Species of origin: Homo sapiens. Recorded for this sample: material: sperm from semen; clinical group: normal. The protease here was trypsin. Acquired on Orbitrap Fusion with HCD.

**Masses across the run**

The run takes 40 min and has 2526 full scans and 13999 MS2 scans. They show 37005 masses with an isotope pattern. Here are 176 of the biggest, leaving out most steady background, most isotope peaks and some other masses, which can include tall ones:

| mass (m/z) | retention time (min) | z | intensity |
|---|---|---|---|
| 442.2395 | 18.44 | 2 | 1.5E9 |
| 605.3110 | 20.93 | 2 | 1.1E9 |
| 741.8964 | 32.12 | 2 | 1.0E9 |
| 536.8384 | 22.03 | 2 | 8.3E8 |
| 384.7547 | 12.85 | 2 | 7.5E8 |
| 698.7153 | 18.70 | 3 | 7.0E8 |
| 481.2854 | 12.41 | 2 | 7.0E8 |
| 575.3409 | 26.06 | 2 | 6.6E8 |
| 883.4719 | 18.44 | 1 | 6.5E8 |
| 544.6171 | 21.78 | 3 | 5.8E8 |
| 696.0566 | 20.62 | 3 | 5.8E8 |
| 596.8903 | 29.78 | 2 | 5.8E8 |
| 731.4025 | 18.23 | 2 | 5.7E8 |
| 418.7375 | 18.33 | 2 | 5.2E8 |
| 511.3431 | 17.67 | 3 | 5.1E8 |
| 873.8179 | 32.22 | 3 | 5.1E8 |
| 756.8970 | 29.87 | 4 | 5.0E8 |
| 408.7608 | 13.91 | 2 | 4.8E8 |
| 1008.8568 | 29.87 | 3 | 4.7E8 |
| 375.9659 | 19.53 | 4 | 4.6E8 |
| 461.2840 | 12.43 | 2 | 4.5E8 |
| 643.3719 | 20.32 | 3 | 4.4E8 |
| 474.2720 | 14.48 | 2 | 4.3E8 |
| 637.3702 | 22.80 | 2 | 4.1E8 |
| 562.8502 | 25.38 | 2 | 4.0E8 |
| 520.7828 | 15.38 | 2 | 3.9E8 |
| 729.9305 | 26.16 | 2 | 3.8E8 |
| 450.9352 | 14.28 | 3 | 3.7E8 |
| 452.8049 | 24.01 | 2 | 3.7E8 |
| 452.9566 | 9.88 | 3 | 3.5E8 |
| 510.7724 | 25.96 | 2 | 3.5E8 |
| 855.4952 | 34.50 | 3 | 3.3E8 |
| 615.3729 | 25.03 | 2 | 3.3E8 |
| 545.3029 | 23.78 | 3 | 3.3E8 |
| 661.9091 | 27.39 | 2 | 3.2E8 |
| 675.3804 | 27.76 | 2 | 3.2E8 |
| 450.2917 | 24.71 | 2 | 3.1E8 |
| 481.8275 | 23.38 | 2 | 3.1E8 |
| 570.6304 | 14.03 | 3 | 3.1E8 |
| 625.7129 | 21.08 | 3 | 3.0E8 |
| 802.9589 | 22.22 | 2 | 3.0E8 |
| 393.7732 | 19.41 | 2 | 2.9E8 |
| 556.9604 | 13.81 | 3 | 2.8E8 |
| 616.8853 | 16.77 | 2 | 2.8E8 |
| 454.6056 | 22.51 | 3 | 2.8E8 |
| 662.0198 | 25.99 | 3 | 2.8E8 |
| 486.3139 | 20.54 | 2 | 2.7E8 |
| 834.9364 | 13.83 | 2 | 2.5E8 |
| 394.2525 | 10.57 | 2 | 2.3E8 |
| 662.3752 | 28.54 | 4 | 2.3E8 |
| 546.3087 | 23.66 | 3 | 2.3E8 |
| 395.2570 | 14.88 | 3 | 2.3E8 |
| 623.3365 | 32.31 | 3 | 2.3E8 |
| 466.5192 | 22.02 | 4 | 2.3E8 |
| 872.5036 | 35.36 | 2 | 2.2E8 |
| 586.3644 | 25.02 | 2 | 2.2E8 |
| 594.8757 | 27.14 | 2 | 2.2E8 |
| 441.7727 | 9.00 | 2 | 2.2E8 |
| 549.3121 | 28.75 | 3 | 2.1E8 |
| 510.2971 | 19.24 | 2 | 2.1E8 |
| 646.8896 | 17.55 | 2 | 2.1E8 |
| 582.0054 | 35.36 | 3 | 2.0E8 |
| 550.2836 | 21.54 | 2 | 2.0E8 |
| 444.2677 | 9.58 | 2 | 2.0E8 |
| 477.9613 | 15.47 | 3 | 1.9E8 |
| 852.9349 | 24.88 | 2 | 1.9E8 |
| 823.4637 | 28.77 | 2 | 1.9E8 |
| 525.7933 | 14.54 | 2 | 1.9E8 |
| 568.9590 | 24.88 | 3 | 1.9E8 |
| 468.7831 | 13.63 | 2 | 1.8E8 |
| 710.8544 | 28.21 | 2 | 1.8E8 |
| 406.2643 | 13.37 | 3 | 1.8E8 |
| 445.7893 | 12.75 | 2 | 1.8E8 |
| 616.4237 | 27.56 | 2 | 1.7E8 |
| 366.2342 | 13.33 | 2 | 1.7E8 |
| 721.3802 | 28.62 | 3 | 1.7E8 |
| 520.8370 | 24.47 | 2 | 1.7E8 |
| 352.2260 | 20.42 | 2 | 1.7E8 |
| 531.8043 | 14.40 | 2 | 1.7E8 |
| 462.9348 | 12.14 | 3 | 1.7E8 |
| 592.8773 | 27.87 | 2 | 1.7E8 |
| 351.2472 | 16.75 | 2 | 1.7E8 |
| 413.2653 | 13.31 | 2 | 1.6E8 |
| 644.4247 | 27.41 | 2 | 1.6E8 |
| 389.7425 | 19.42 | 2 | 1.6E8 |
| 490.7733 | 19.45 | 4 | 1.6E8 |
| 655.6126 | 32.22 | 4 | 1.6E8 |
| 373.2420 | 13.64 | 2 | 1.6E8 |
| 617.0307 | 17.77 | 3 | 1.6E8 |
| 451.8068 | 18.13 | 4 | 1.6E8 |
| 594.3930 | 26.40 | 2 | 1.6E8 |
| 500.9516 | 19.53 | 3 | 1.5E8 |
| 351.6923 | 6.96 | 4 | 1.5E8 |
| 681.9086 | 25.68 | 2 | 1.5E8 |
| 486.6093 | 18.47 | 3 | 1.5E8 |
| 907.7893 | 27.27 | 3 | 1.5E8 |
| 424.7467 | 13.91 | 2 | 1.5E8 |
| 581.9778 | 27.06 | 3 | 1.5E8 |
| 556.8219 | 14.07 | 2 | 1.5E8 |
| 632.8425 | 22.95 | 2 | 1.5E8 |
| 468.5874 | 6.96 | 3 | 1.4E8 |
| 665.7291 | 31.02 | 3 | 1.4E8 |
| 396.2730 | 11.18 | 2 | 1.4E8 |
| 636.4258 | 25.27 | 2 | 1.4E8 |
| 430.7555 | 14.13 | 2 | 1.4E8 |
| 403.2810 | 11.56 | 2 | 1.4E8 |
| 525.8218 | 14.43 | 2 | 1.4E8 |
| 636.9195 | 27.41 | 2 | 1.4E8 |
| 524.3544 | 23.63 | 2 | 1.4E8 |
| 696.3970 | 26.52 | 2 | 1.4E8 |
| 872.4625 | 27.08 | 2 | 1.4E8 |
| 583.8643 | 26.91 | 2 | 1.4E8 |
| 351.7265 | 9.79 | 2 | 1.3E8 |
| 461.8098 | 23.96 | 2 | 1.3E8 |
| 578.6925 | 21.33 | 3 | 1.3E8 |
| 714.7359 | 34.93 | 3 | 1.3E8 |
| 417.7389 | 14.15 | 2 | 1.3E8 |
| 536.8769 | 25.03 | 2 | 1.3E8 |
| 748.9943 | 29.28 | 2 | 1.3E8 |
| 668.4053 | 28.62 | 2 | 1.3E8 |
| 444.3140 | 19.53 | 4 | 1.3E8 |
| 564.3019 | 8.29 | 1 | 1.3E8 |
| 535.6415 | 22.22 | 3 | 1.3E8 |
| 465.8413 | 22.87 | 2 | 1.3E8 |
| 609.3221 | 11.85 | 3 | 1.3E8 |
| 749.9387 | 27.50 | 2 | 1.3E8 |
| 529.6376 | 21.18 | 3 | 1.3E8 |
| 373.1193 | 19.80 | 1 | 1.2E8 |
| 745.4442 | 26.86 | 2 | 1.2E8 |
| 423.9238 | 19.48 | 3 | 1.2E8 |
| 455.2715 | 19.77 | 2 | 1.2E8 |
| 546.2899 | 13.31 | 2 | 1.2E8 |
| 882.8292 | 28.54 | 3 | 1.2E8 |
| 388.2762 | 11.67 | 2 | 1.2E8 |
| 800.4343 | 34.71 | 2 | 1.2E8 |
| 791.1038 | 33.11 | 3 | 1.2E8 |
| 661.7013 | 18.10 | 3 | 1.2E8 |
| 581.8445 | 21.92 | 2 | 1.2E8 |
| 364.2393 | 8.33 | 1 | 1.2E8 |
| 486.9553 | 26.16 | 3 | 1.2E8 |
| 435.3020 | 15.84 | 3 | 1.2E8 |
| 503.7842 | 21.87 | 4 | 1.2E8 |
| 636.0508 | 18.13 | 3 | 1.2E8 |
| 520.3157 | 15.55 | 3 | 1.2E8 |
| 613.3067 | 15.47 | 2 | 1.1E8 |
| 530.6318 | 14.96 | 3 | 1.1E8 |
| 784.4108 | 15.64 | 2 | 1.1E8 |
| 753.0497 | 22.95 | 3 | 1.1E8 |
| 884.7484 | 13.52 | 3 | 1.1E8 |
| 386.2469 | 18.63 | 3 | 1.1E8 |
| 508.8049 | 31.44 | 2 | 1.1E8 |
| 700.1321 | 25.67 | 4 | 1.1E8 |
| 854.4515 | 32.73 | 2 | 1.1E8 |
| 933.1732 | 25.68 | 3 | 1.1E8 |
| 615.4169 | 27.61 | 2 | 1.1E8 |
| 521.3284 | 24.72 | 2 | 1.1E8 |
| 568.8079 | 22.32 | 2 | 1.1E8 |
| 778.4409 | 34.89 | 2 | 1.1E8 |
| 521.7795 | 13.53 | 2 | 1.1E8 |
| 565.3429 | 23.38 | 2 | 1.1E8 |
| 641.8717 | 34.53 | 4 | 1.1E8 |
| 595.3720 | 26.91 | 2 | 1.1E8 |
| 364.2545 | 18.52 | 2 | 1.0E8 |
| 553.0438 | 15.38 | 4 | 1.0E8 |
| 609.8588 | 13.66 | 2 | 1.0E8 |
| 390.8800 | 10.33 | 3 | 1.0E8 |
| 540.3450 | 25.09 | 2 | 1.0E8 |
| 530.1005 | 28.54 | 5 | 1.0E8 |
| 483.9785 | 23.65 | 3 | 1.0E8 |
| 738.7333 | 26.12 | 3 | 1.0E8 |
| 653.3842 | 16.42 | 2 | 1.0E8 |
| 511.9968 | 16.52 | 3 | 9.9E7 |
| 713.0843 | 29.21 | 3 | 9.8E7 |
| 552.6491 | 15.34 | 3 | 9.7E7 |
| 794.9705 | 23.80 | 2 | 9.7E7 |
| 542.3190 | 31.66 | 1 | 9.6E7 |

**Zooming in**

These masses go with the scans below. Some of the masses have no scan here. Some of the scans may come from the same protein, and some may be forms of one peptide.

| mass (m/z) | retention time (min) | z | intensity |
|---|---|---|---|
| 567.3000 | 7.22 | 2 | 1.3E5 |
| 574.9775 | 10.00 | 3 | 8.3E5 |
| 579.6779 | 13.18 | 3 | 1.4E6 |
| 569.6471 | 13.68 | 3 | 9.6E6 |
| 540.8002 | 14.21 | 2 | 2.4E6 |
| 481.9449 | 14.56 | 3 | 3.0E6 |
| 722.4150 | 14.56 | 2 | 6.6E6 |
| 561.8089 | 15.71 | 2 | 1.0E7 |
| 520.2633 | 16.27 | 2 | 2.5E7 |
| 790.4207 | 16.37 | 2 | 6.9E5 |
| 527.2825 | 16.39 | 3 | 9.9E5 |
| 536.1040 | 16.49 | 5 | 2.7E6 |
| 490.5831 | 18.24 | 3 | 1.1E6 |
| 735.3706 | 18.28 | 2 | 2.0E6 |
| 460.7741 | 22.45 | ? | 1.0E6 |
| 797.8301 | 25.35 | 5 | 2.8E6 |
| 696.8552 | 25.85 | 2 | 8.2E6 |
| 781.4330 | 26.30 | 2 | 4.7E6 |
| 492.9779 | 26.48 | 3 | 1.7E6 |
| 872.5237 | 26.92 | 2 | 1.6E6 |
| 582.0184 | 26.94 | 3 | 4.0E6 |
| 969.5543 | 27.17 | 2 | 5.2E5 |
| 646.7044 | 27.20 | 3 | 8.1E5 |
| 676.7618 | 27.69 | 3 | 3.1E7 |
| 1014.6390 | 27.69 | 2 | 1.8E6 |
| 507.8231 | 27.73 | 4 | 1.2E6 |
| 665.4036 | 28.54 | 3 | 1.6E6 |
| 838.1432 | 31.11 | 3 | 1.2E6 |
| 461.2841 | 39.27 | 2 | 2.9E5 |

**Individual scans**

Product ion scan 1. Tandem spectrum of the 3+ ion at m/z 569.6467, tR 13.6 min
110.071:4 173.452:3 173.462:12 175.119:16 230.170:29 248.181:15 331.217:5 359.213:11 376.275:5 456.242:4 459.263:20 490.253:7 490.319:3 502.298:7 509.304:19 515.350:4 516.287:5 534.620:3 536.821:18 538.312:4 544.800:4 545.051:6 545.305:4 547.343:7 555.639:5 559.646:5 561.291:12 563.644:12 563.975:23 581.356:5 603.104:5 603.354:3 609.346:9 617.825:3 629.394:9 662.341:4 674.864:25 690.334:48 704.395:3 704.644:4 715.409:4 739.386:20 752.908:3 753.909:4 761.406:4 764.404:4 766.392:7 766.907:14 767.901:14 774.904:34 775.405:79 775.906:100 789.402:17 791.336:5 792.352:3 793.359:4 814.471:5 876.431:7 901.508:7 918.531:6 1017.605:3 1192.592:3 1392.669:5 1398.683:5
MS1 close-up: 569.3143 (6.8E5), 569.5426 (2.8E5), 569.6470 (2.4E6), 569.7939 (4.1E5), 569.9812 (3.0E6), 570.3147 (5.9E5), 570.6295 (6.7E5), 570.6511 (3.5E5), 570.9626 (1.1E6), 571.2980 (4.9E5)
Annotation: 690.33: b_4+ | 230.17: cleaved tag | 674.86: y_10++ | 563.98: prec-NH3+++ | 509.30: y_7++ | 789.40: b_5+ | 175.12: y_1+ | 766.91: b_10++ | 561.29: b_3+ | 563.64: prec-H2O+++ | 359.21: b_1+ | 629.39: y_3-NH3+ | 609.35: y_9++ | 901.51: y_6-NH3+ | 876.43: b_6+ | 490.25: b_2+ | 918.53: y_6+ | 814.47: y_5-NH3+ | 331.22: a_1+ | 761.41: a_5+ | 662.34: a_4+ | 515.35: y_2-NH3+ | 1017.61: y_7+
Sequence: (tmt)-EMAEVSGQNK(tmt)R (secure, 99%)
Source protein: Dynein regulatory complex subunit 4 (GAS8, O95995)

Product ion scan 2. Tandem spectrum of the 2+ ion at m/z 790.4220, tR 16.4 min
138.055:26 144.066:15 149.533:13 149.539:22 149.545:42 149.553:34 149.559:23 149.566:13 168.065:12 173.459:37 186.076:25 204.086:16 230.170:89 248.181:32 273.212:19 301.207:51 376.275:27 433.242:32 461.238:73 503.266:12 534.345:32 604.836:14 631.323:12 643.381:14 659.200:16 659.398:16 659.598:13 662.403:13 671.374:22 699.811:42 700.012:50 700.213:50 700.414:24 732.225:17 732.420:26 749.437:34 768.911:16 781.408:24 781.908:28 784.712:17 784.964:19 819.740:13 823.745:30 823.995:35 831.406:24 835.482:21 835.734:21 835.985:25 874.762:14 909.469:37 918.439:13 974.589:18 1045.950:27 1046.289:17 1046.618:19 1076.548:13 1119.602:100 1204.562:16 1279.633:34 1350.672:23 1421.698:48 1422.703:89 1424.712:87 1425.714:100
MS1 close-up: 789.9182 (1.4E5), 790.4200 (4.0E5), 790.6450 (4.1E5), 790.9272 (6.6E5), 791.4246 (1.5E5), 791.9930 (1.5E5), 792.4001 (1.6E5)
Annotation: 1119.60: y_8+ | 230.17: cleaved tag | 461.24: b_2+ | 301.21: b_1+ | 909.47: y_6+ | 749.44: y_5+ | 1279.63: y_9+ | 433.24: a_2+ | 534.35: y_3+ | 781.91: prec-NH3++ | 376.28: y_1+ | 831.41: b_5+ | 781.41: prec-H2O++ | 671.37: b_4+ | 273.21: a_1+ | 1204.56: b_9+ | 643.38: a_4+ | 662.40: y_4+ | 918.44: b_6+ | 503.27: y_7-NH3++
Sequence: (tmt)-AC(cam)PLC(cam)SQGTK(tmt) (secure, 99%)
Source protein: Isoform 2 of N-acetylglucosamine-6-phosphate deacetylase (AMDHD2, Q9Y303-2) (or a close relative)

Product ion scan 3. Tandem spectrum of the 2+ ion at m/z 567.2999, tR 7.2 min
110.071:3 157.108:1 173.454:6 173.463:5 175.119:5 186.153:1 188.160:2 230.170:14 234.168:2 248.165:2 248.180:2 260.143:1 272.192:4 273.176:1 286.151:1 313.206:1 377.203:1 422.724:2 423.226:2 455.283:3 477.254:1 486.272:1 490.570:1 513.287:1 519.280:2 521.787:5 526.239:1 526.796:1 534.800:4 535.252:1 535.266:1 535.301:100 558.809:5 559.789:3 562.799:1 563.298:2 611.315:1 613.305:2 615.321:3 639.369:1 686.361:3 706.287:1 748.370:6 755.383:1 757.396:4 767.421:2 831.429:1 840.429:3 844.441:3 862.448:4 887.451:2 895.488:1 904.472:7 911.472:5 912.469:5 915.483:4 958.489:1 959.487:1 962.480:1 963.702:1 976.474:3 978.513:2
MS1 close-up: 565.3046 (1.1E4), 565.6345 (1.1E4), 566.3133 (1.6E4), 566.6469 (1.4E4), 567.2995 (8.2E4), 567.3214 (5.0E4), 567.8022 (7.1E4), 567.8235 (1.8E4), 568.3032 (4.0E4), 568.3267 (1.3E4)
Annotation: 535.30: prec-CH4SO++ | 230.17: cleaved tag | 175.12: y_1+ | 757.40: y_7+ | 455.28: b_3-CH4SO+ | 615.32: y_5+ | 686.36: y_6+ | 767.42: b_6-CH4SO+ | 519.28: b_3+ | 286.15: y_2-NH3+ | 377.20: b_1+ | 959.49: b_7+ | 895.49: b_7-CH4SO+ | 157.11: y_1-H2O+ | 639.37: b_5-CH4SO+ | 831.43: b_6+
Sequence: (tmt)-M(ox)AAPSQQR (probable, 90%)
Source protein: Cytosolic iron-sulfur assembly component 3 (CIAO3, Q9H6Q4)

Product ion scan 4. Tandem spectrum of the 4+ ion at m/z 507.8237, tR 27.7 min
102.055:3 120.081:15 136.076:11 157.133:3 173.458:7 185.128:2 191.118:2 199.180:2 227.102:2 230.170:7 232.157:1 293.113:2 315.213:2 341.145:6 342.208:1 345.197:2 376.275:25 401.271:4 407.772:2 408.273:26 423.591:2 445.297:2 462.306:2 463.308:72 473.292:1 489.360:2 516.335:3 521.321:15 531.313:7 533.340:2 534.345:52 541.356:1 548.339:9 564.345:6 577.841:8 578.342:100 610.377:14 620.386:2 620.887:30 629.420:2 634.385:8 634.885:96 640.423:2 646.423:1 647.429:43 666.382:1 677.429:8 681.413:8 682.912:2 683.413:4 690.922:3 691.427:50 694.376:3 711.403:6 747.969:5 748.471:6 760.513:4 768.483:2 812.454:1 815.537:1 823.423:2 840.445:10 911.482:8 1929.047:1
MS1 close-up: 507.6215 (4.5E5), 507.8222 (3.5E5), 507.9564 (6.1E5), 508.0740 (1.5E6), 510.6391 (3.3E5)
Annotation: 578.34: b_6++ | 634.89: b_7++ | 463.31: y_2+ | 534.35: y_3+ | 691.43: b_8++ | 647.43: y_4+ | 408.27: b_3++ | 376.28: y_1+ | 521.32: b_5++ | 230.17: cleaved tag | 341.15: int. PEN | 748.47: b_9++ isotope | 747.97: b_9++ | 760.51: y_5+ | 157.13: int. LA-CO | 516.34: y_3-H2O+ | 102.06: immonium E | 629.42: y_4-H2O+ | 315.21: y_4-H2O++ | 185.13: int. LA | 445.30: y_2-H2O+ | 227.10: int. PE | 682.91: b_8-NH3++ | 345.20: b_1+ | 232.16: y_2++ | 815.54: b_3+
Sequence: (tmt)-DLK(tmt)PENLLLASK(tmt) (secure, 99%)
Source protein: Calcium/calmodulin-dependent protein kinase type II subunit delta (CAMK2D, Q13557) (or a close relative)

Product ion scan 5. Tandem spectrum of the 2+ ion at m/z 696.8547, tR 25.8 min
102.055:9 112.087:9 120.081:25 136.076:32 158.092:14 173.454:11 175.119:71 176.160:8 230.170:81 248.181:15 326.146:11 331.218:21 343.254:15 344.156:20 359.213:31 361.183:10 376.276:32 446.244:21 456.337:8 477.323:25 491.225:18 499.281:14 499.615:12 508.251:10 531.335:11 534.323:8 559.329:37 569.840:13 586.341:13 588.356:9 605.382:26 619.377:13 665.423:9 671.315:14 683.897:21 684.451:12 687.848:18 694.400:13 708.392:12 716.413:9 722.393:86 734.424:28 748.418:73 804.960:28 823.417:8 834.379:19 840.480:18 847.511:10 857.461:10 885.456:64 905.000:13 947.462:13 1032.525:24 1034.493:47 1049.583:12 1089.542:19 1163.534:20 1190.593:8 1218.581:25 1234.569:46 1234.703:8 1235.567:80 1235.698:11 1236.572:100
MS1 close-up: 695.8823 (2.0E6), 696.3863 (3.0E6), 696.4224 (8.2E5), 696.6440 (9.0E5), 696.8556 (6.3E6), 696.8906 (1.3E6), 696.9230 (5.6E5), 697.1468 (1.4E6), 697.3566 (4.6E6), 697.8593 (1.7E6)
Annotation: 722.39: b_4+ | 230.17: cleaved tag | 175.12: y_1+ | 885.46: b_5+ | 1034.49: y_8+ | 559.33: b_3+ | 136.08: immonium Y | 359.21: b_1+ | 1218.58: b_8+ | 120.08: immonium F | 1032.53: b_6+ | 446.24: b_2+ | 331.22: a_1+ | 344.16: y_3-NH3+ | 1089.54: b_7+ | 834.38: y_6+ | 687.85: prec-H2O++ | 491.23: y_4-NH3+ | 158.09: y_1-NH3+ | 671.32: y_5+ | 694.40: a_4+ | 947.46: y_7+ | 531.34: a_3+ | 857.46: a_5+ | 361.18: y_3+ | 508.25: y_4+ | 102.06: immonium E | 112.09: immonium R-NH3 | 1190.59: a_8+
Sequence: (tmt)-ESLYYFGER (secure, 99%)
Source protein: Putative tyrosine-protein phosphatase TPTE (TPTE, P56180) (or a close relative)

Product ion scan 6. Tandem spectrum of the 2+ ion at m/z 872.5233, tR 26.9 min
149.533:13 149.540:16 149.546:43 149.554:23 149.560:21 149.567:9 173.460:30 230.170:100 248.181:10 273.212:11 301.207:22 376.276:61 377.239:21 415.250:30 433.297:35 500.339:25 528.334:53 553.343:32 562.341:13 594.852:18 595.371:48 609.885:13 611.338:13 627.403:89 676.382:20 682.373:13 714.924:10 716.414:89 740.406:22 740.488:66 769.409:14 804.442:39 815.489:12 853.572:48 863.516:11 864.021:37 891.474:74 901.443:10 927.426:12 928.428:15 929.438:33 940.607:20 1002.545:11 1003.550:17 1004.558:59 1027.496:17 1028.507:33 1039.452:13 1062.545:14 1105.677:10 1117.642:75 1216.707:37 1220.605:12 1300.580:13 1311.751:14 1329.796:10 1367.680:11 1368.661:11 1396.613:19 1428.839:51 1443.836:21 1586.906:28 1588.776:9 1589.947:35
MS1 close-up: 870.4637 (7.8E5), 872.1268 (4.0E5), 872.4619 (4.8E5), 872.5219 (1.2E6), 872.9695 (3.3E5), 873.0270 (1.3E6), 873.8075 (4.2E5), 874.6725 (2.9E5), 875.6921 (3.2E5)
Annotation: 230.17: cleaved tag | 627.40: b_4+ | 1117.64: y_9+ | 891.47: y_7+ | 740.49: b_5+ | 376.28: y_1+ | 1004.56: y_8+ | 528.33: b_3+ | 853.57: b_6+ | 804.44: y_6+ | 1216.71: y_10+ | 433.30: y_2+ | 415.25: b_2+ | 500.34: a_3+ | 301.21: b_1+ | 1443.84: y_12+ | 940.61: b_7+ | 676.38: y_4+ | 1311.75: b_11+ | 562.34: y_3+ | 863.52: prec-H2O++ | 273.21: a_1+ | 1329.80: y_11+
Sequence: (tmt)-ANLVLLSGANEGK(tmt) (secure, 99%)
Source protein: Nardilysin (NRDC, O43847)
Apparently also in the isolation window: (tmt)-FFSASC(cam)VPGADK(tmt), 2+, precursor 872.46. Ions: 611.34: b_3+ | 682.37: b_4+ | 716.41: y_5+ | 769.41: b_5+ | 929.44: b_6+ | 1028.51: b_7+ | 1062.55: y_8+ | 1367.68: y_11+

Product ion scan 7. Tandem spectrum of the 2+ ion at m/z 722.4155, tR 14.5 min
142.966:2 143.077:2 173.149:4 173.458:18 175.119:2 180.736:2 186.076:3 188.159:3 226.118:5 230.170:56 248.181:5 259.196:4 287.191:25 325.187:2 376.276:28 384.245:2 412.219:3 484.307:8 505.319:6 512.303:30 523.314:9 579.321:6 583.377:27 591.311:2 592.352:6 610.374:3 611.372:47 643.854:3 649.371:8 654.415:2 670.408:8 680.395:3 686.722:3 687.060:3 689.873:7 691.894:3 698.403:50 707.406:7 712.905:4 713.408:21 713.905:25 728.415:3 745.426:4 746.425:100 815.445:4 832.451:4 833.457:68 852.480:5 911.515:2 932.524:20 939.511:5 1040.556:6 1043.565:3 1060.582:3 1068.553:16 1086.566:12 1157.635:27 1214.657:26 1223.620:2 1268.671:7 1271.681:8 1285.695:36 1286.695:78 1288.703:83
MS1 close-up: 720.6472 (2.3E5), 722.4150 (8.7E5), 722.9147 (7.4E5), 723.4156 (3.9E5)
Annotation: 746.43: y_5+ | 833.46: y_6+ | 230.17: cleaved tag | 698.40: b_5+ | 611.37: b_4+ | 512.30: b_3+ | 376.28: y_1+ | 583.38: a_4+ | 1157.64: y_9+ | 713.91: prec-NH3++ | 287.19: b_1+ | 713.41: prec-H2O++ | 932.52: y_7+ | 1068.55: b_9+ | 484.31: a_3+ | 649.37: y_4+ | 670.41: a_5+ | 592.35: y_3+ | 579.32: y_9++ | 505.32: y_2+ | 1040.56: a_9+ | 939.51: b_8+ | 226.12: int. PQ | 852.48: b_7+ | 259.20: a_1+ | 815.45: y_6-H2O+ | 728.42: y_5-H2O+ | 680.40: b_5-H2O+ | 412.22: int. PQVS | 1060.58: y_8+ | 1043.57: y_8-NH3+ | 384.25: b_2+ | 325.19: int. PQV | 911.52: a_8+
Sequence: (tmt)-GPQVSPGSEK(tmt) (secure, 99%)
Source protein: Sperm acrosome-associated protein 7 (SPACA7, Q96KW9)

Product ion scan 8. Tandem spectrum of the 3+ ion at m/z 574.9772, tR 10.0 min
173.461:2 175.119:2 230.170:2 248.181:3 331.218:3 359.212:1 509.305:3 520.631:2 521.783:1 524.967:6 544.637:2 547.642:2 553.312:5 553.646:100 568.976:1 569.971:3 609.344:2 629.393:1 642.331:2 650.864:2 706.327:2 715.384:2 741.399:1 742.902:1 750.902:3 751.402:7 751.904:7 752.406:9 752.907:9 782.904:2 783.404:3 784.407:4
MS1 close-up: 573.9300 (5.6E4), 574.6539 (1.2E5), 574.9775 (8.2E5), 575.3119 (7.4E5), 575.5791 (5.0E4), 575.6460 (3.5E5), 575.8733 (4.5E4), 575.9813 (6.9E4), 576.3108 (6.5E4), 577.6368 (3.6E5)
Against scan 1, this peptide measures about 15.99 Da heavier. Shared peaks include that scan's b_1+, y_1+, y_7++ and y_9++. Shifted by that mass: scan 1's b_4+ to 706.33.
Annotation: 553.65: prec-CH4SO+++ | 509.31: y_7++ | 331.22: a_1+ | 642.33: b_4-CH4SO+ | 230.17: cleaved tag | 609.34: y_9++ | 175.12: y_1+ | 706.33: b_4+ | 359.21: b_1+ | 568.98: prec-H2O+++ | 741.40: b_5-CH4SO+ | 629.39: y_3-NH3+
Sequence: (tmt)-EM(ox)AEVSGQNK(tmt)R (probable, 90%)
Source protein: Dynein regulatory complex subunit 4 (GAS8, O95995)

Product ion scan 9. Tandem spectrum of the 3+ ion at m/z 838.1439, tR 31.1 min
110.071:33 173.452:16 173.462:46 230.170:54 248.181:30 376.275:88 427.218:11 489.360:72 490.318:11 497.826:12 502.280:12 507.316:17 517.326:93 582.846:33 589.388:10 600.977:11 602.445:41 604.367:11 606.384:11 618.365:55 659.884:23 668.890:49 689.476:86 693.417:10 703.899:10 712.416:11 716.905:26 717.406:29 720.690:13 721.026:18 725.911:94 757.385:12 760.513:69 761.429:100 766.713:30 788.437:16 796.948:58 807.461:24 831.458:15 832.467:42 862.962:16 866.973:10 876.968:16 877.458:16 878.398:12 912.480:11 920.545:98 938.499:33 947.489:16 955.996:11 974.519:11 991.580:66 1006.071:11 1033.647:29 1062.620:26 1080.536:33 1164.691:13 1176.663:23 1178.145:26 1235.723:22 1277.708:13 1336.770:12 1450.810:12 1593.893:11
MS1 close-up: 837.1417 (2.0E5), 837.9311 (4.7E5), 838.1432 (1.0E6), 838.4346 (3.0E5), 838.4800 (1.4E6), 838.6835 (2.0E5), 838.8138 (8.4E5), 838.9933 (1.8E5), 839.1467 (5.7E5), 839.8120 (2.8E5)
Annotation: 761.43: b_10++ | 920.55: y_6+ | 725.91: b_9++ | 517.33: b_5++ | 376.28: y_1+ | 689.48: y_4+ | 489.36: y_2+ | 760.51: y_5+ | 991.58: y_7+ | 796.95: b_11++ | 618.37: b_7++ | 230.17: cleaved tag | 668.89: b_8++ | 832.47: prec-NH3+++ | 602.45: y_3+ | 582.85: b_6++ | 717.41: b_9-H2O++ isotope | 1033.65: b_5+ | 1062.62: y_8+ | 716.91: b_9-H2O++ | 1176.66: y_9+ | 659.88: b_8-H2O++ | 1235.72: b_7+ | 876.97: b_12++ | 788.44: b_11-NH3++ | 947.49: b_14-NH3++ | 1277.71: y_10+ | 1164.69: b_6+ | 1450.81: b_9+ | 1336.77: b_8+ | 912.48: b_13++ | 956.00: b_14++
Sequence: (tmt)-K(tmt)LAFDMATNAAC(cam)ASLLK(tmt) (secure, 99%)
Source protein: Osteoclast-stimulating factor 1 (OSTF1, Q92882)

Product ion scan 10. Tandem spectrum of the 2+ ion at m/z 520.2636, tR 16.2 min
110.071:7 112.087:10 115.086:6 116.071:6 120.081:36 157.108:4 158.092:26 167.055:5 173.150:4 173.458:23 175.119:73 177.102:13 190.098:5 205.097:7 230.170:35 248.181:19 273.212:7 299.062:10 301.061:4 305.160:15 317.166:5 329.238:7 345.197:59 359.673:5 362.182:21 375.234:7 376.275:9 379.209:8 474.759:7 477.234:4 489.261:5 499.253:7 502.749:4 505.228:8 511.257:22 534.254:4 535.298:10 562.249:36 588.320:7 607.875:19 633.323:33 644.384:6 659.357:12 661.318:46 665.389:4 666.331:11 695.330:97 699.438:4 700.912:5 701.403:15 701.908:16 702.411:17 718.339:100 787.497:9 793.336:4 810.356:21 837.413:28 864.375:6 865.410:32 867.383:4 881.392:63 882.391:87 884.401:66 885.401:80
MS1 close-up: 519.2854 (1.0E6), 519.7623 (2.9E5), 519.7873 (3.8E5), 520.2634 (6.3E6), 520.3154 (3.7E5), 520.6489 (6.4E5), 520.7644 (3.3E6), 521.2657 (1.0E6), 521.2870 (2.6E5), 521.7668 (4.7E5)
Annotation: 718.34: b_5+ | 695.33: y_6+ | 175.12: y_1+ | 345.20: b_1+ | 661.32: b_4+ | 120.08: immonium F | 562.25: b_3+ | 230.17: cleaved tag | 633.32: a_4+ | 865.41: b_6+ | 837.41: a_6+ | 158.09: y_1-NH3+ | 511.26: prec-H2O++ | 362.18: y_3-NH3+ | 305.16: y_2-NH3+ | 177.10: int. GF-CO | 535.30: y_5+ | 112.09: immonium R-NH3 | 505.23: b_2+ | 379.21: y_3+ | 205.10: int. GF | 477.23: a_2+ | 157.11: y_1-H2O+ | 534.25: a_3+
Sequence: (tmt)-DC(cam)GVGFR (secure, 99%)
Source protein: Midkine (MDK, P21741)

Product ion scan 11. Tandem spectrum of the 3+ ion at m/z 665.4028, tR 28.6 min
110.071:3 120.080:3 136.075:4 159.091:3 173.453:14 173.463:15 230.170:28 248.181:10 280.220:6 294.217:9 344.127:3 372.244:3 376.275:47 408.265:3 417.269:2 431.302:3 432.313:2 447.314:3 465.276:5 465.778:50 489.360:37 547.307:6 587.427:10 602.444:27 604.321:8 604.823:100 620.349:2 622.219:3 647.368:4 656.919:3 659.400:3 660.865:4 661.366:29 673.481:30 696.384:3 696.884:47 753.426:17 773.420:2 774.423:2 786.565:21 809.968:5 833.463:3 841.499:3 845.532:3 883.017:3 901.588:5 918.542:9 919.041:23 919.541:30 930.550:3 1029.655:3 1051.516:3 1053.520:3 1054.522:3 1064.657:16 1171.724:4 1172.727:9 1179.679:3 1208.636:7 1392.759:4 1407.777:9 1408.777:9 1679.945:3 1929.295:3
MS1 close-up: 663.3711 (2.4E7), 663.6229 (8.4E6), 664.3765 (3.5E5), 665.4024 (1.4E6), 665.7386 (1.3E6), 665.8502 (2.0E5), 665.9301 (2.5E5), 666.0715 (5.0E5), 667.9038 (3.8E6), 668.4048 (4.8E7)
Annotation: 604.82: b_6++ | 465.78: b_4++ | 376.28: y_1+ | 696.88: b_8++ | 489.36: y_2+ | 673.48: y_4+ | 661.37: b_7++ | 230.17: cleaved tag | 602.44: y_3+ | 786.57: y_5+ | 753.43: b_9++ | 1064.66: y_7+ | 587.43: b_1+ | 1408.78: y_10+ isotope | 1407.78: y_10+ | 294.22: b_1++ | 1208.64: b_6+ | 547.31: b_5++ | 901.59: y_6+ | 809.97: b_10++ | 1392.76: b_8+ | 136.08: immonium Y | 659.40: prec-H2O+++ | 408.27: b_3++ | 344.13: int. PMD | 622.22: int. PMDYD | 1179.68: y_8+ | 930.55: b_4+
Sequence: (tmt)-K(tmt)PMDYDIALLK(tmt) (secure, 99%)
Source protein: Ovochymase-2 (OVCH2, Q7RTZ1)

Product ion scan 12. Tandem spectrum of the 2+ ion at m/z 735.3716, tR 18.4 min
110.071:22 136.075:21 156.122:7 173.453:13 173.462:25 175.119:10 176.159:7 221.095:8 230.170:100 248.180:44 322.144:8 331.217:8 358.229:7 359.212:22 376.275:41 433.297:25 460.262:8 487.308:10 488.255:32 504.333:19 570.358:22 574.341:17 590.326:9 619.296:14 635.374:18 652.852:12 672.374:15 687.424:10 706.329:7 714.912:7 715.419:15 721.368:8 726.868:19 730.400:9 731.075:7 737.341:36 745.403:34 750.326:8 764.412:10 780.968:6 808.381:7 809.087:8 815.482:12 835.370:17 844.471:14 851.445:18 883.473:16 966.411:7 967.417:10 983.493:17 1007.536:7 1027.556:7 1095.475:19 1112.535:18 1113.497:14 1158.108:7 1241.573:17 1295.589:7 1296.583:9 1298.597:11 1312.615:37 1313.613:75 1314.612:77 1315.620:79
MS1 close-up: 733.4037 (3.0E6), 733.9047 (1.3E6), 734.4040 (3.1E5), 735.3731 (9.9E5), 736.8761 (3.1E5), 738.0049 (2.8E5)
Annotation: 230.17: cleaved tag | 376.28: y_1+ | 488.26: b_2+ | 359.21: b_1+ | 504.33: y_2+ | 851.45: y_5+ | 635.37: y_3+ | 835.37: b_5+ | 619.30: b_3+ | 487.31: y_2-NH3+ | 764.41: y_4+ | 331.22: a_1+ | 460.26: a_2+ | 706.33: b_4+ | 966.41: b_6+
Sequence: (tmt)-EEMSEMQK(tmt) (secure, 99%)
Source protein: Dynein regulatory complex subunit 4 (GAS8, O95995) (or a close relative)

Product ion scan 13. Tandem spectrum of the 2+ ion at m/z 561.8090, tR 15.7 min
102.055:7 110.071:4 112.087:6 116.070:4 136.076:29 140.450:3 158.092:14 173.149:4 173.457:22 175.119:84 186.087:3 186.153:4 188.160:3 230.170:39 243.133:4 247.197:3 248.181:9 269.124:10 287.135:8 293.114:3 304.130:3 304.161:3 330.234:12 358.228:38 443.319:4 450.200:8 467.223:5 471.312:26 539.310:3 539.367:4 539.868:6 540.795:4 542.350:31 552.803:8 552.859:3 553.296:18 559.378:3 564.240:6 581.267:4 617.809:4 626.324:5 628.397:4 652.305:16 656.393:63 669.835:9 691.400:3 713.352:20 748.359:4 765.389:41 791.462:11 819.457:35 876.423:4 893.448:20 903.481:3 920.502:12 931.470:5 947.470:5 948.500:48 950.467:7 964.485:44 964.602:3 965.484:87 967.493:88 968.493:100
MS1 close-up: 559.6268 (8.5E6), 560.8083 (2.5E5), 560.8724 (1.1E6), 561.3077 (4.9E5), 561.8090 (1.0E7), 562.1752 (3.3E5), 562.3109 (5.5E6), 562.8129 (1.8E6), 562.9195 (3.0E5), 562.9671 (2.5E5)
Annotation: 175.12: y_1+ | 656.39: b_4+ | 948.50: b_6+ | 765.39: y_6+ | 230.17: cleaved tag | 358.23: b_1+ | 819.46: b_5+ | 542.35: b_3+ | 136.08: immonium Y | 471.31: b_2+ | 553.30: prec-NH3++ | 652.31: y_5+ | 158.09: y_1-NH3+ | 330.23: a_1+ | 920.50: a_6+ | 791.46: a_5+ | 552.80: prec-H2O++ | 287.14: y_2-NH3+ | 450.20: y_3-NH3+ | 102.06: immonium E | 564.24: y_4-NH3+ | 112.09: immonium R-NH3 | 467.22: y_3+ | 931.47: b_6-NH3+ | 628.40: a_4+ | 581.27: y_4+ | 443.32: a_2+ | 748.36: y_6-NH3+ | 293.11: int. YE | 304.16: y_2+ | 186.09: int. AN
Sequence: (tmt)-QLANYER (secure, 99%)
Source protein: Dynein regulatory complex subunit 4 (GAS8, O95995)

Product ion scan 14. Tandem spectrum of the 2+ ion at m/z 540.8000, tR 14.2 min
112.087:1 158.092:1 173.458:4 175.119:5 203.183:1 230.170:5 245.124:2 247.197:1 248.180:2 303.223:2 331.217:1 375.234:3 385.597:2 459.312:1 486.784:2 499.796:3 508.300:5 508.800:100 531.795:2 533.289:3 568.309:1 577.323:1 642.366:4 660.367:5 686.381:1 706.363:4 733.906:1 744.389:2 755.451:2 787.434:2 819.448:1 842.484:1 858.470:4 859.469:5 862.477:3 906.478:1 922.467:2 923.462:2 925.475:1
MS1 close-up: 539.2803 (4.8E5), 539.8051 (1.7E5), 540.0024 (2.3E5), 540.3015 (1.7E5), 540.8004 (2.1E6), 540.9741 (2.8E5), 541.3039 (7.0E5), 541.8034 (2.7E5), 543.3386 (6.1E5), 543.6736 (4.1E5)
Annotation: 508.80: prec-CH4SO++ | 175.12: y_1+ | 230.17: cleaved tag | 642.37: b_4-CH4SO+ | 706.36: b_4+ | 375.23: y_3+ | 245.12: y_2-NH3+ | 755.45: b_5-CH4SO+ | 303.22: a_1+ | 531.80: prec-H2O++ | 842.48: b_6-CH4SO+ | 158.09: y_1-NH3+ | 906.48: b_6+ | 686.38: y_6-CH4SO+ | 819.45: b_5+ | 577.32: b_3+ | 112.09: immonium R-NH3 | 331.22: b_1+
Sequence: (tmt)-TM(ox)VEISR (favoured, 80%); none of these (outside chance, 20%)
Source protein: Tetratricopeptide repeat protein 38 (TTC38, Q5R3I4), if the peptide is right

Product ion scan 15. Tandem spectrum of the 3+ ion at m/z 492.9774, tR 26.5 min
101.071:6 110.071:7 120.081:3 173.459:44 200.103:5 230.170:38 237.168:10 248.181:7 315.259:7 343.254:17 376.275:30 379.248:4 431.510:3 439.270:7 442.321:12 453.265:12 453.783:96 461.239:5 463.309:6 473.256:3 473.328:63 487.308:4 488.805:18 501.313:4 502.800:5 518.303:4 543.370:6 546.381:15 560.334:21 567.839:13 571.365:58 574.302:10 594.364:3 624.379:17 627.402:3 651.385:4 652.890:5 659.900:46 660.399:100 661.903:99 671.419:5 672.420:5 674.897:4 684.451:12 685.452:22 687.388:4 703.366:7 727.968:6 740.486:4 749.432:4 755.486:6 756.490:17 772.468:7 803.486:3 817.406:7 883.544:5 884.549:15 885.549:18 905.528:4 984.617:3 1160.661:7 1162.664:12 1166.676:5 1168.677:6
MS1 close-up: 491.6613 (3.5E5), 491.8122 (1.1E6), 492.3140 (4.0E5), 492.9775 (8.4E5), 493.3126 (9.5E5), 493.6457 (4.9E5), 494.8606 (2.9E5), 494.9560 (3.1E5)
Annotation: none
Sequence: unidentified

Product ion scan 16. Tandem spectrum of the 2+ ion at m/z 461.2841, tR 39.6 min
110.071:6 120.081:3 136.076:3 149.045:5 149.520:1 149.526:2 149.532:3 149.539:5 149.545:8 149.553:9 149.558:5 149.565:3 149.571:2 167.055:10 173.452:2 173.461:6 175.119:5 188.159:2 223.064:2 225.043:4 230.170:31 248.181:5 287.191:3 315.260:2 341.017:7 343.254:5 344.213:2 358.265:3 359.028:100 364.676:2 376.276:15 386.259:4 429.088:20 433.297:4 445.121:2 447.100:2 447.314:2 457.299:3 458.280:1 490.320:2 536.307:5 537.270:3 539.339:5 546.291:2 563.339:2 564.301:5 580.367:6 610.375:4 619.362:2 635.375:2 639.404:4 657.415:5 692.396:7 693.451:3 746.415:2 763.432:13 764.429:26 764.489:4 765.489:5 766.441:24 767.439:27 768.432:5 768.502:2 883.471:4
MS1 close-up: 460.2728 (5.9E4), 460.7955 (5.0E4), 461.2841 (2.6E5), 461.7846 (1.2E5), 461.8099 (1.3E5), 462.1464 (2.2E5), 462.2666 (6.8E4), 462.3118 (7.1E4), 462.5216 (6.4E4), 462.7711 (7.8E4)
Annotation: none
Sequence: not identified

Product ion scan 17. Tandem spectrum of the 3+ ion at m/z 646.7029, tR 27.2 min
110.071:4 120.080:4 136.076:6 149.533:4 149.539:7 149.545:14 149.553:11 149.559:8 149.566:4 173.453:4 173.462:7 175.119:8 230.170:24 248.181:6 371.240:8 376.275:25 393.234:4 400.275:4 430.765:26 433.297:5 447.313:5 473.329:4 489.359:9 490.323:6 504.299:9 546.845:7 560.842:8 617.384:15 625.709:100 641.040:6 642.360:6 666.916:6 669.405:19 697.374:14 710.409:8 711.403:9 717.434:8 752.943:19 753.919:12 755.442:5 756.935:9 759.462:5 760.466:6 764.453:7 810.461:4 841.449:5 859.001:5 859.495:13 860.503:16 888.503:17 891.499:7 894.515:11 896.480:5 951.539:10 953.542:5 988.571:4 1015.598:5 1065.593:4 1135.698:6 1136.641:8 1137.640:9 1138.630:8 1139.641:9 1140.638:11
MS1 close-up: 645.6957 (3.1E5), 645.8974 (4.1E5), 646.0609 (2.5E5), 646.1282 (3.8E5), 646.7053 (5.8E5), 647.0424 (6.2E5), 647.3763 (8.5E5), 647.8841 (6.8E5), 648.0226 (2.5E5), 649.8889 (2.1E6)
Annotation: 230.17: cleaved tag | 669.41: y_6+ | 888.50: b_6+ | 860.50: a_6+ | 894.52: y_8+ | 951.54: y_9+ | 175.12: y_1+ | 136.08: immonium Y | 759.46: b_5+ | 393.23: b_1+
Sequence: (tmt)-YPVGIEVGPQPQGVLR (probable, 90%)
Source protein: Aspartoacylase (ASPA, P45381)

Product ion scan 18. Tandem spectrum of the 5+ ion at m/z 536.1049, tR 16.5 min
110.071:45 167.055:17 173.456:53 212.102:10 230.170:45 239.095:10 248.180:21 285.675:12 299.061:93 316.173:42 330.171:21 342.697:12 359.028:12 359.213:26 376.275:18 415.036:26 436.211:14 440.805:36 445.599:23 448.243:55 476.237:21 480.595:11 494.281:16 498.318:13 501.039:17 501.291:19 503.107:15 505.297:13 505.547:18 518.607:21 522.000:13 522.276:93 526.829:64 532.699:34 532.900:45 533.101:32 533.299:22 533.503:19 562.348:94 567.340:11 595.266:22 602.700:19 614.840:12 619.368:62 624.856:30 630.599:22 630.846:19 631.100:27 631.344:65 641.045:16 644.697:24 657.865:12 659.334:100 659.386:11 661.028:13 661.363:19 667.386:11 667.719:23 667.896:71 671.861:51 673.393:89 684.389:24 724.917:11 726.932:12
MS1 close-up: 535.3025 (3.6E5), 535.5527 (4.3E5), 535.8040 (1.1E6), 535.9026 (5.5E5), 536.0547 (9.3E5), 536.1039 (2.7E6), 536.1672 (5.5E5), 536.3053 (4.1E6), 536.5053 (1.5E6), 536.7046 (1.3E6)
Annotation: 659.33: b_3+ | 562.35: y_6++ | 522.28: b_2+ | 673.39: y_12+++ | 667.90: y_8++ | 631.34: a_3+ | 526.83: y_5++ | 619.37: y_7++ | 448.24: b_7+++ | 671.86: b_7++ | 230.17: cleaved tag | 532.90: prec-NH3^5 isotope | 110.07: immonium H | 440.81: y_3++ | 532.70: prec-NH3^5 | 533.10: prec-NH3^5 2nd isotope | 359.21: b_1+ | 684.39: int. PDK(tmt)N | 445.60: y_8+++ | 533.30: prec-NH3^5 3rd isotope | 330.17: b_3++ | 518.61: b_9+++ | 602.70: y_10+++ | 376.28: y_1+ | 494.28: a_2+ | 641.05: y_11+++ | 436.21: b_5++ | 498.32: y_4++ | 614.84: b_6++ | 480.60: b_8+++ | 724.92: y_9++ | 659.39: y_8-NH3++ | 212.10: int. NP
Sequence: (tmt)-EYHPDK(tmt)NPNAGDK(tmt)FK(tmt) (secure, 99%)
Source protein: DnaJ homolog subfamily A member 2 (DNAJA2, O60884)

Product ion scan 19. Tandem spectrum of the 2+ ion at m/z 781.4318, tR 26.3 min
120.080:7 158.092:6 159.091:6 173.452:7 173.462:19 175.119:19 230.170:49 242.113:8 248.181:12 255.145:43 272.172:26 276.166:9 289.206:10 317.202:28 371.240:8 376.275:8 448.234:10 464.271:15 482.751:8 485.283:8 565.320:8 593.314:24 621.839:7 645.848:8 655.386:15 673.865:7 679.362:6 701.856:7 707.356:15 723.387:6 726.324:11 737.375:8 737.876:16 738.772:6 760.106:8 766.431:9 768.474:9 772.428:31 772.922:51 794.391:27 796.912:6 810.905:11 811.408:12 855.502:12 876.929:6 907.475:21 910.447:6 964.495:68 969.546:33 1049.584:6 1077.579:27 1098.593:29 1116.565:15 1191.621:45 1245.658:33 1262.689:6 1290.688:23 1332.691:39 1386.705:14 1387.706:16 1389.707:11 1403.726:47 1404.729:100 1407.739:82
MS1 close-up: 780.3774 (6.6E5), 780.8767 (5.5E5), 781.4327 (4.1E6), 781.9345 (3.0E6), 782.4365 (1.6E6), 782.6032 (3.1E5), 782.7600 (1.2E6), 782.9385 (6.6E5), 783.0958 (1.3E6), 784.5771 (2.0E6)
Annotation: 964.50: b_7+ | 772.92: prec-NH3++ | 230.17: cleaved tag | 1191.62: b_9+ | 255.15: y_2-NH3+ | 1245.66: y_11+ | 969.55: y_9+ | 772.43: prec-H2O++ | 1098.59: y_10+ | 317.20: b_1+ | 1077.58: b_8+ | 794.39: b_5+ | 272.17: y_2+ | 593.31: b_3+ | 1290.69: b_10+ | 907.48: b_6+ | 175.12: y_1+ | 655.39: y_6+ | 707.36: b_4+ | 464.27: b_2+ | 855.50: y_8+ | 289.21: a_1+ | 768.47: y_7+ | 485.28: y_4+ | 371.24: y_3+ | 565.32: a_3+ | 120.08: immonium F | 158.09: y_1-NH3+ | 679.36: a_4+ | 1049.58: a_8+ | 1262.69: a_10+
Sequence: (tmt)-SFENSLGINVPR (secure, 99%)
Source protein: UTP--glucose-1-phosphate uridylyltransferase (UGP2, Q16851)

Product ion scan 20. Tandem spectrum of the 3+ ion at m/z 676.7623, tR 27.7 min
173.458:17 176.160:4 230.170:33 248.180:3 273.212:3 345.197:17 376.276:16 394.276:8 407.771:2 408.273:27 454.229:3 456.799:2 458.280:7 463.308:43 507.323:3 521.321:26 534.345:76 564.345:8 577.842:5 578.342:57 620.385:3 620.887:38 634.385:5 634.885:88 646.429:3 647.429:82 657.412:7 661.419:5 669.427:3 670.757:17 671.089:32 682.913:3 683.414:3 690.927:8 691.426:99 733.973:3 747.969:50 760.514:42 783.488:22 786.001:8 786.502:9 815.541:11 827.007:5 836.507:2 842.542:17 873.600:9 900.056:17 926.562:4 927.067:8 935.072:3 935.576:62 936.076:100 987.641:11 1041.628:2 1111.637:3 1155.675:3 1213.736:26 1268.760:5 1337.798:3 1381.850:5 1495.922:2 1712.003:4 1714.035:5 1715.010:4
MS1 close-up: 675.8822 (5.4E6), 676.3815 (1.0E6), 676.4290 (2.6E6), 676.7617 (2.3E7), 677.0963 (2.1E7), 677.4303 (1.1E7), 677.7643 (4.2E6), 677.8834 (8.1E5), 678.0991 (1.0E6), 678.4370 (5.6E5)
Same neutral mass as scan 4, in a different charge state and at about the same time. Recurring here: that scan's b_7++, b_8++, b_9++, y_1+, y_2+, y_3+, y_4+ and y_5+.
Annotation: 691.43: b_8++ | 634.89: b_7++ | 647.43: y_4+ | 534.35: y_3+ | 578.34: b_6++ | 747.97: b_9++ | 463.31: y_2+ | 760.51: y_5+ | 230.17: cleaved tag | 671.09: prec-NH3+++ | 408.27: b_3++ | 1213.74: y_9+ | 521.32: b_5++ | 783.49: b_10++ | 345.20: b_1+ | 670.76: prec-H2O+++ | 842.54: y_11++ | 376.28: y_1+ | 815.54: b_3+ | 987.64: y_7+ | 786.50: y_10++ isotope | 873.60: y_6+ | 786.00: y_10++ | 458.28: b_2+ | 1268.76: b_7+ | 827.01: b_11++ | 1381.85: b_8+ | 1155.68: b_6+ | 454.23: int. PENL | 683.41: b_8-NH3++ isotope | 682.91: b_8-NH3++ | 1041.63: b_5+ | 456.80: b_4++
Sequence: (tmt)-DLK(tmt)PENLLLASK(tmt) (secure, 99%)
Source protein: Calcium/calmodulin-dependent protein kinase type II subunit delta (CAMK2D, Q13557) (or a close relative)

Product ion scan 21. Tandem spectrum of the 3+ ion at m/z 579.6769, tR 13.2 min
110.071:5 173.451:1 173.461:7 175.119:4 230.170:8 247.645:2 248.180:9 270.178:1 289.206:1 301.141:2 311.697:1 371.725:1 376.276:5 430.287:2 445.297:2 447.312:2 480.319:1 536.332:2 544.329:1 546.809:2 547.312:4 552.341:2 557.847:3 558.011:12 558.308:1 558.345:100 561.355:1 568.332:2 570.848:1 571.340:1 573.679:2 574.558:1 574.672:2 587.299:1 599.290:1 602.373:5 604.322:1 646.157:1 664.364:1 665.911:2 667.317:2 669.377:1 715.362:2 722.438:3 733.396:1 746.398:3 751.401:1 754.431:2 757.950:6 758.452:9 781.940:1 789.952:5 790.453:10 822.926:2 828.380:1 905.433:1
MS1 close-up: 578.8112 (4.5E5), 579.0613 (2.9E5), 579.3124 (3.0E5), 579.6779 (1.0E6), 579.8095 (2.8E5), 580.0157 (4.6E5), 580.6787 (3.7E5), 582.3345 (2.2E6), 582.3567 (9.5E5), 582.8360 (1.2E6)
Annotation: none
Sequence: unidentified

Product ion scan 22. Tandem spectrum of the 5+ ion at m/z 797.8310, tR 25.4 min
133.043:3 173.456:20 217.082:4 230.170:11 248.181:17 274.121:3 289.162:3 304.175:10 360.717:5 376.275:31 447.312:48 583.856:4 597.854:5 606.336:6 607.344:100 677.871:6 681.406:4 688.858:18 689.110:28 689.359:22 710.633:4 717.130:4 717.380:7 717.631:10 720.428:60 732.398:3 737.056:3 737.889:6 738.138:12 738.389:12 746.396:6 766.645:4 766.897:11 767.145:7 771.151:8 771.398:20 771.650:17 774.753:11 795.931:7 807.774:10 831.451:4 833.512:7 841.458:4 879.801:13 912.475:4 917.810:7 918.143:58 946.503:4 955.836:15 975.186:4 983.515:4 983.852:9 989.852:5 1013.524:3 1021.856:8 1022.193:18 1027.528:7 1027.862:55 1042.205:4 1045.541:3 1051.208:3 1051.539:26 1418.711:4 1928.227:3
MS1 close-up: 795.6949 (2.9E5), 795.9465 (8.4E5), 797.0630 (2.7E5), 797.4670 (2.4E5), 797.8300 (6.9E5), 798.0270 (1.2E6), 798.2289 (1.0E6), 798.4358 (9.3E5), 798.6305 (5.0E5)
Annotation: none
Sequence: none found

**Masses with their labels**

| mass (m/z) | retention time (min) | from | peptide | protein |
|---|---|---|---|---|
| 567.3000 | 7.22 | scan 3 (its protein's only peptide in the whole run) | (tmt)-M(ox)AAPSQQR | CIAO3 (rests on one peptide) |
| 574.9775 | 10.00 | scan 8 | (tmt)-EM(ox)AEVSGQNK(tmt)R | GAS8 |
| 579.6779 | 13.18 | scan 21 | not assigned | - |
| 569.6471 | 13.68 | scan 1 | (tmt)-EMAEVSGQNK(tmt)R | GAS8 |
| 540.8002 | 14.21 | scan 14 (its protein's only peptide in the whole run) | (tmt)-TM(ox)VEISR (uncertain) | TTC38, if the peptide is right (rests on one peptide) |
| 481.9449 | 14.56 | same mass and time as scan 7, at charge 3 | (tmt)-GPQVSPGSEK(tmt) | SPACA7 |
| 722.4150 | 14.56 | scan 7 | (tmt)-GPQVSPGSEK(tmt) | SPACA7 |
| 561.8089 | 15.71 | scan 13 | (tmt)-QLANYER | GAS8 |
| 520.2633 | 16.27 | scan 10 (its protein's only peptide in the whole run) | (tmt)-DC(cam)GVGFR | MDK (rests on one peptide) |
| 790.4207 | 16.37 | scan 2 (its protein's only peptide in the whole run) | (tmt)-AC(cam)PLC(cam)SQGTK(tmt) | AMDHD2 (or a close relative) (rests on one peptide) |
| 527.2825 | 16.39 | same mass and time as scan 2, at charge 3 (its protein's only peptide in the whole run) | (tmt)-AC(cam)PLC(cam)SQGTK(tmt) | AMDHD2 (or a close relative) (rests on one peptide) |
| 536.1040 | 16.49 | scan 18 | (tmt)-EYHPDK(tmt)NPNAGDK(tmt)FK(tmt) | DNAJA2 |
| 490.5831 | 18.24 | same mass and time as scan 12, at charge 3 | (tmt)-EEMSEMQK(tmt) | GAS8 (or a close relative) |
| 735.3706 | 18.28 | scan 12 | (tmt)-EEMSEMQK(tmt) | GAS8 (or a close relative) |
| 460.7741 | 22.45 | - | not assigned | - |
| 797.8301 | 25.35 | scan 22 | not assigned | - |
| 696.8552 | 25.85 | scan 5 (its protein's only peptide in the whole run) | (tmt)-ESLYYFGER | TPTE (or a close relative) (rests on one peptide) |
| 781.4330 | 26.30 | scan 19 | (tmt)-SFENSLGINVPR | UGP2 |
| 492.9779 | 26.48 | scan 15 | not assigned | - |
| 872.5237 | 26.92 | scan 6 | (tmt)-ANLVLLSGANEGK(tmt) | NRDC |
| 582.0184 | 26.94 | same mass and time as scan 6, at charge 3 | (tmt)-ANLVLLSGANEGK(tmt) | NRDC |
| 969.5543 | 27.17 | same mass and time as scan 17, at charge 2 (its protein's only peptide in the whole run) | (tmt)-YPVGIEVGPQPQGVLR | ASPA (rests on one peptide) |
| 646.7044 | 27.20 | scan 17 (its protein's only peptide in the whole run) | (tmt)-YPVGIEVGPQPQGVLR | ASPA (rests on one peptide) |
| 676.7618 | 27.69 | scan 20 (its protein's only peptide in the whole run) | (tmt)-DLK(tmt)PENLLLASK(tmt) | CAMK2D (or a close relative) (rests on one peptide) |
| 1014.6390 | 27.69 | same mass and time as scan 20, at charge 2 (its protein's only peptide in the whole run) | (tmt)-DLK(tmt)PENLLLASK(tmt) | CAMK2D (or a close relative) (rests on one peptide) |
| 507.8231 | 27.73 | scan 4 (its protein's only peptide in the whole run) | (tmt)-DLK(tmt)PENLLLASK(tmt) | CAMK2D (or a close relative) (rests on one peptide) |
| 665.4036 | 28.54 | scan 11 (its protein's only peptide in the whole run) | (tmt)-K(tmt)PMDYDIALLK(tmt) | OVCH2 (rests on one peptide) |
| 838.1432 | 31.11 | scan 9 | (tmt)-K(tmt)LAFDMATNAAC(cam)ASLLK(tmt) | OSTF1 |
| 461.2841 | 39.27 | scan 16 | not assigned | - |

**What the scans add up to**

- Scans 1, 8, 12 and 13: 3 peptides of Dynein regulatory complex subunit 4 (GAS8, O95995). These scans cover residues 268-278 and 288-302 of its 478 residues. 1 of the peptides could also come from a close relative.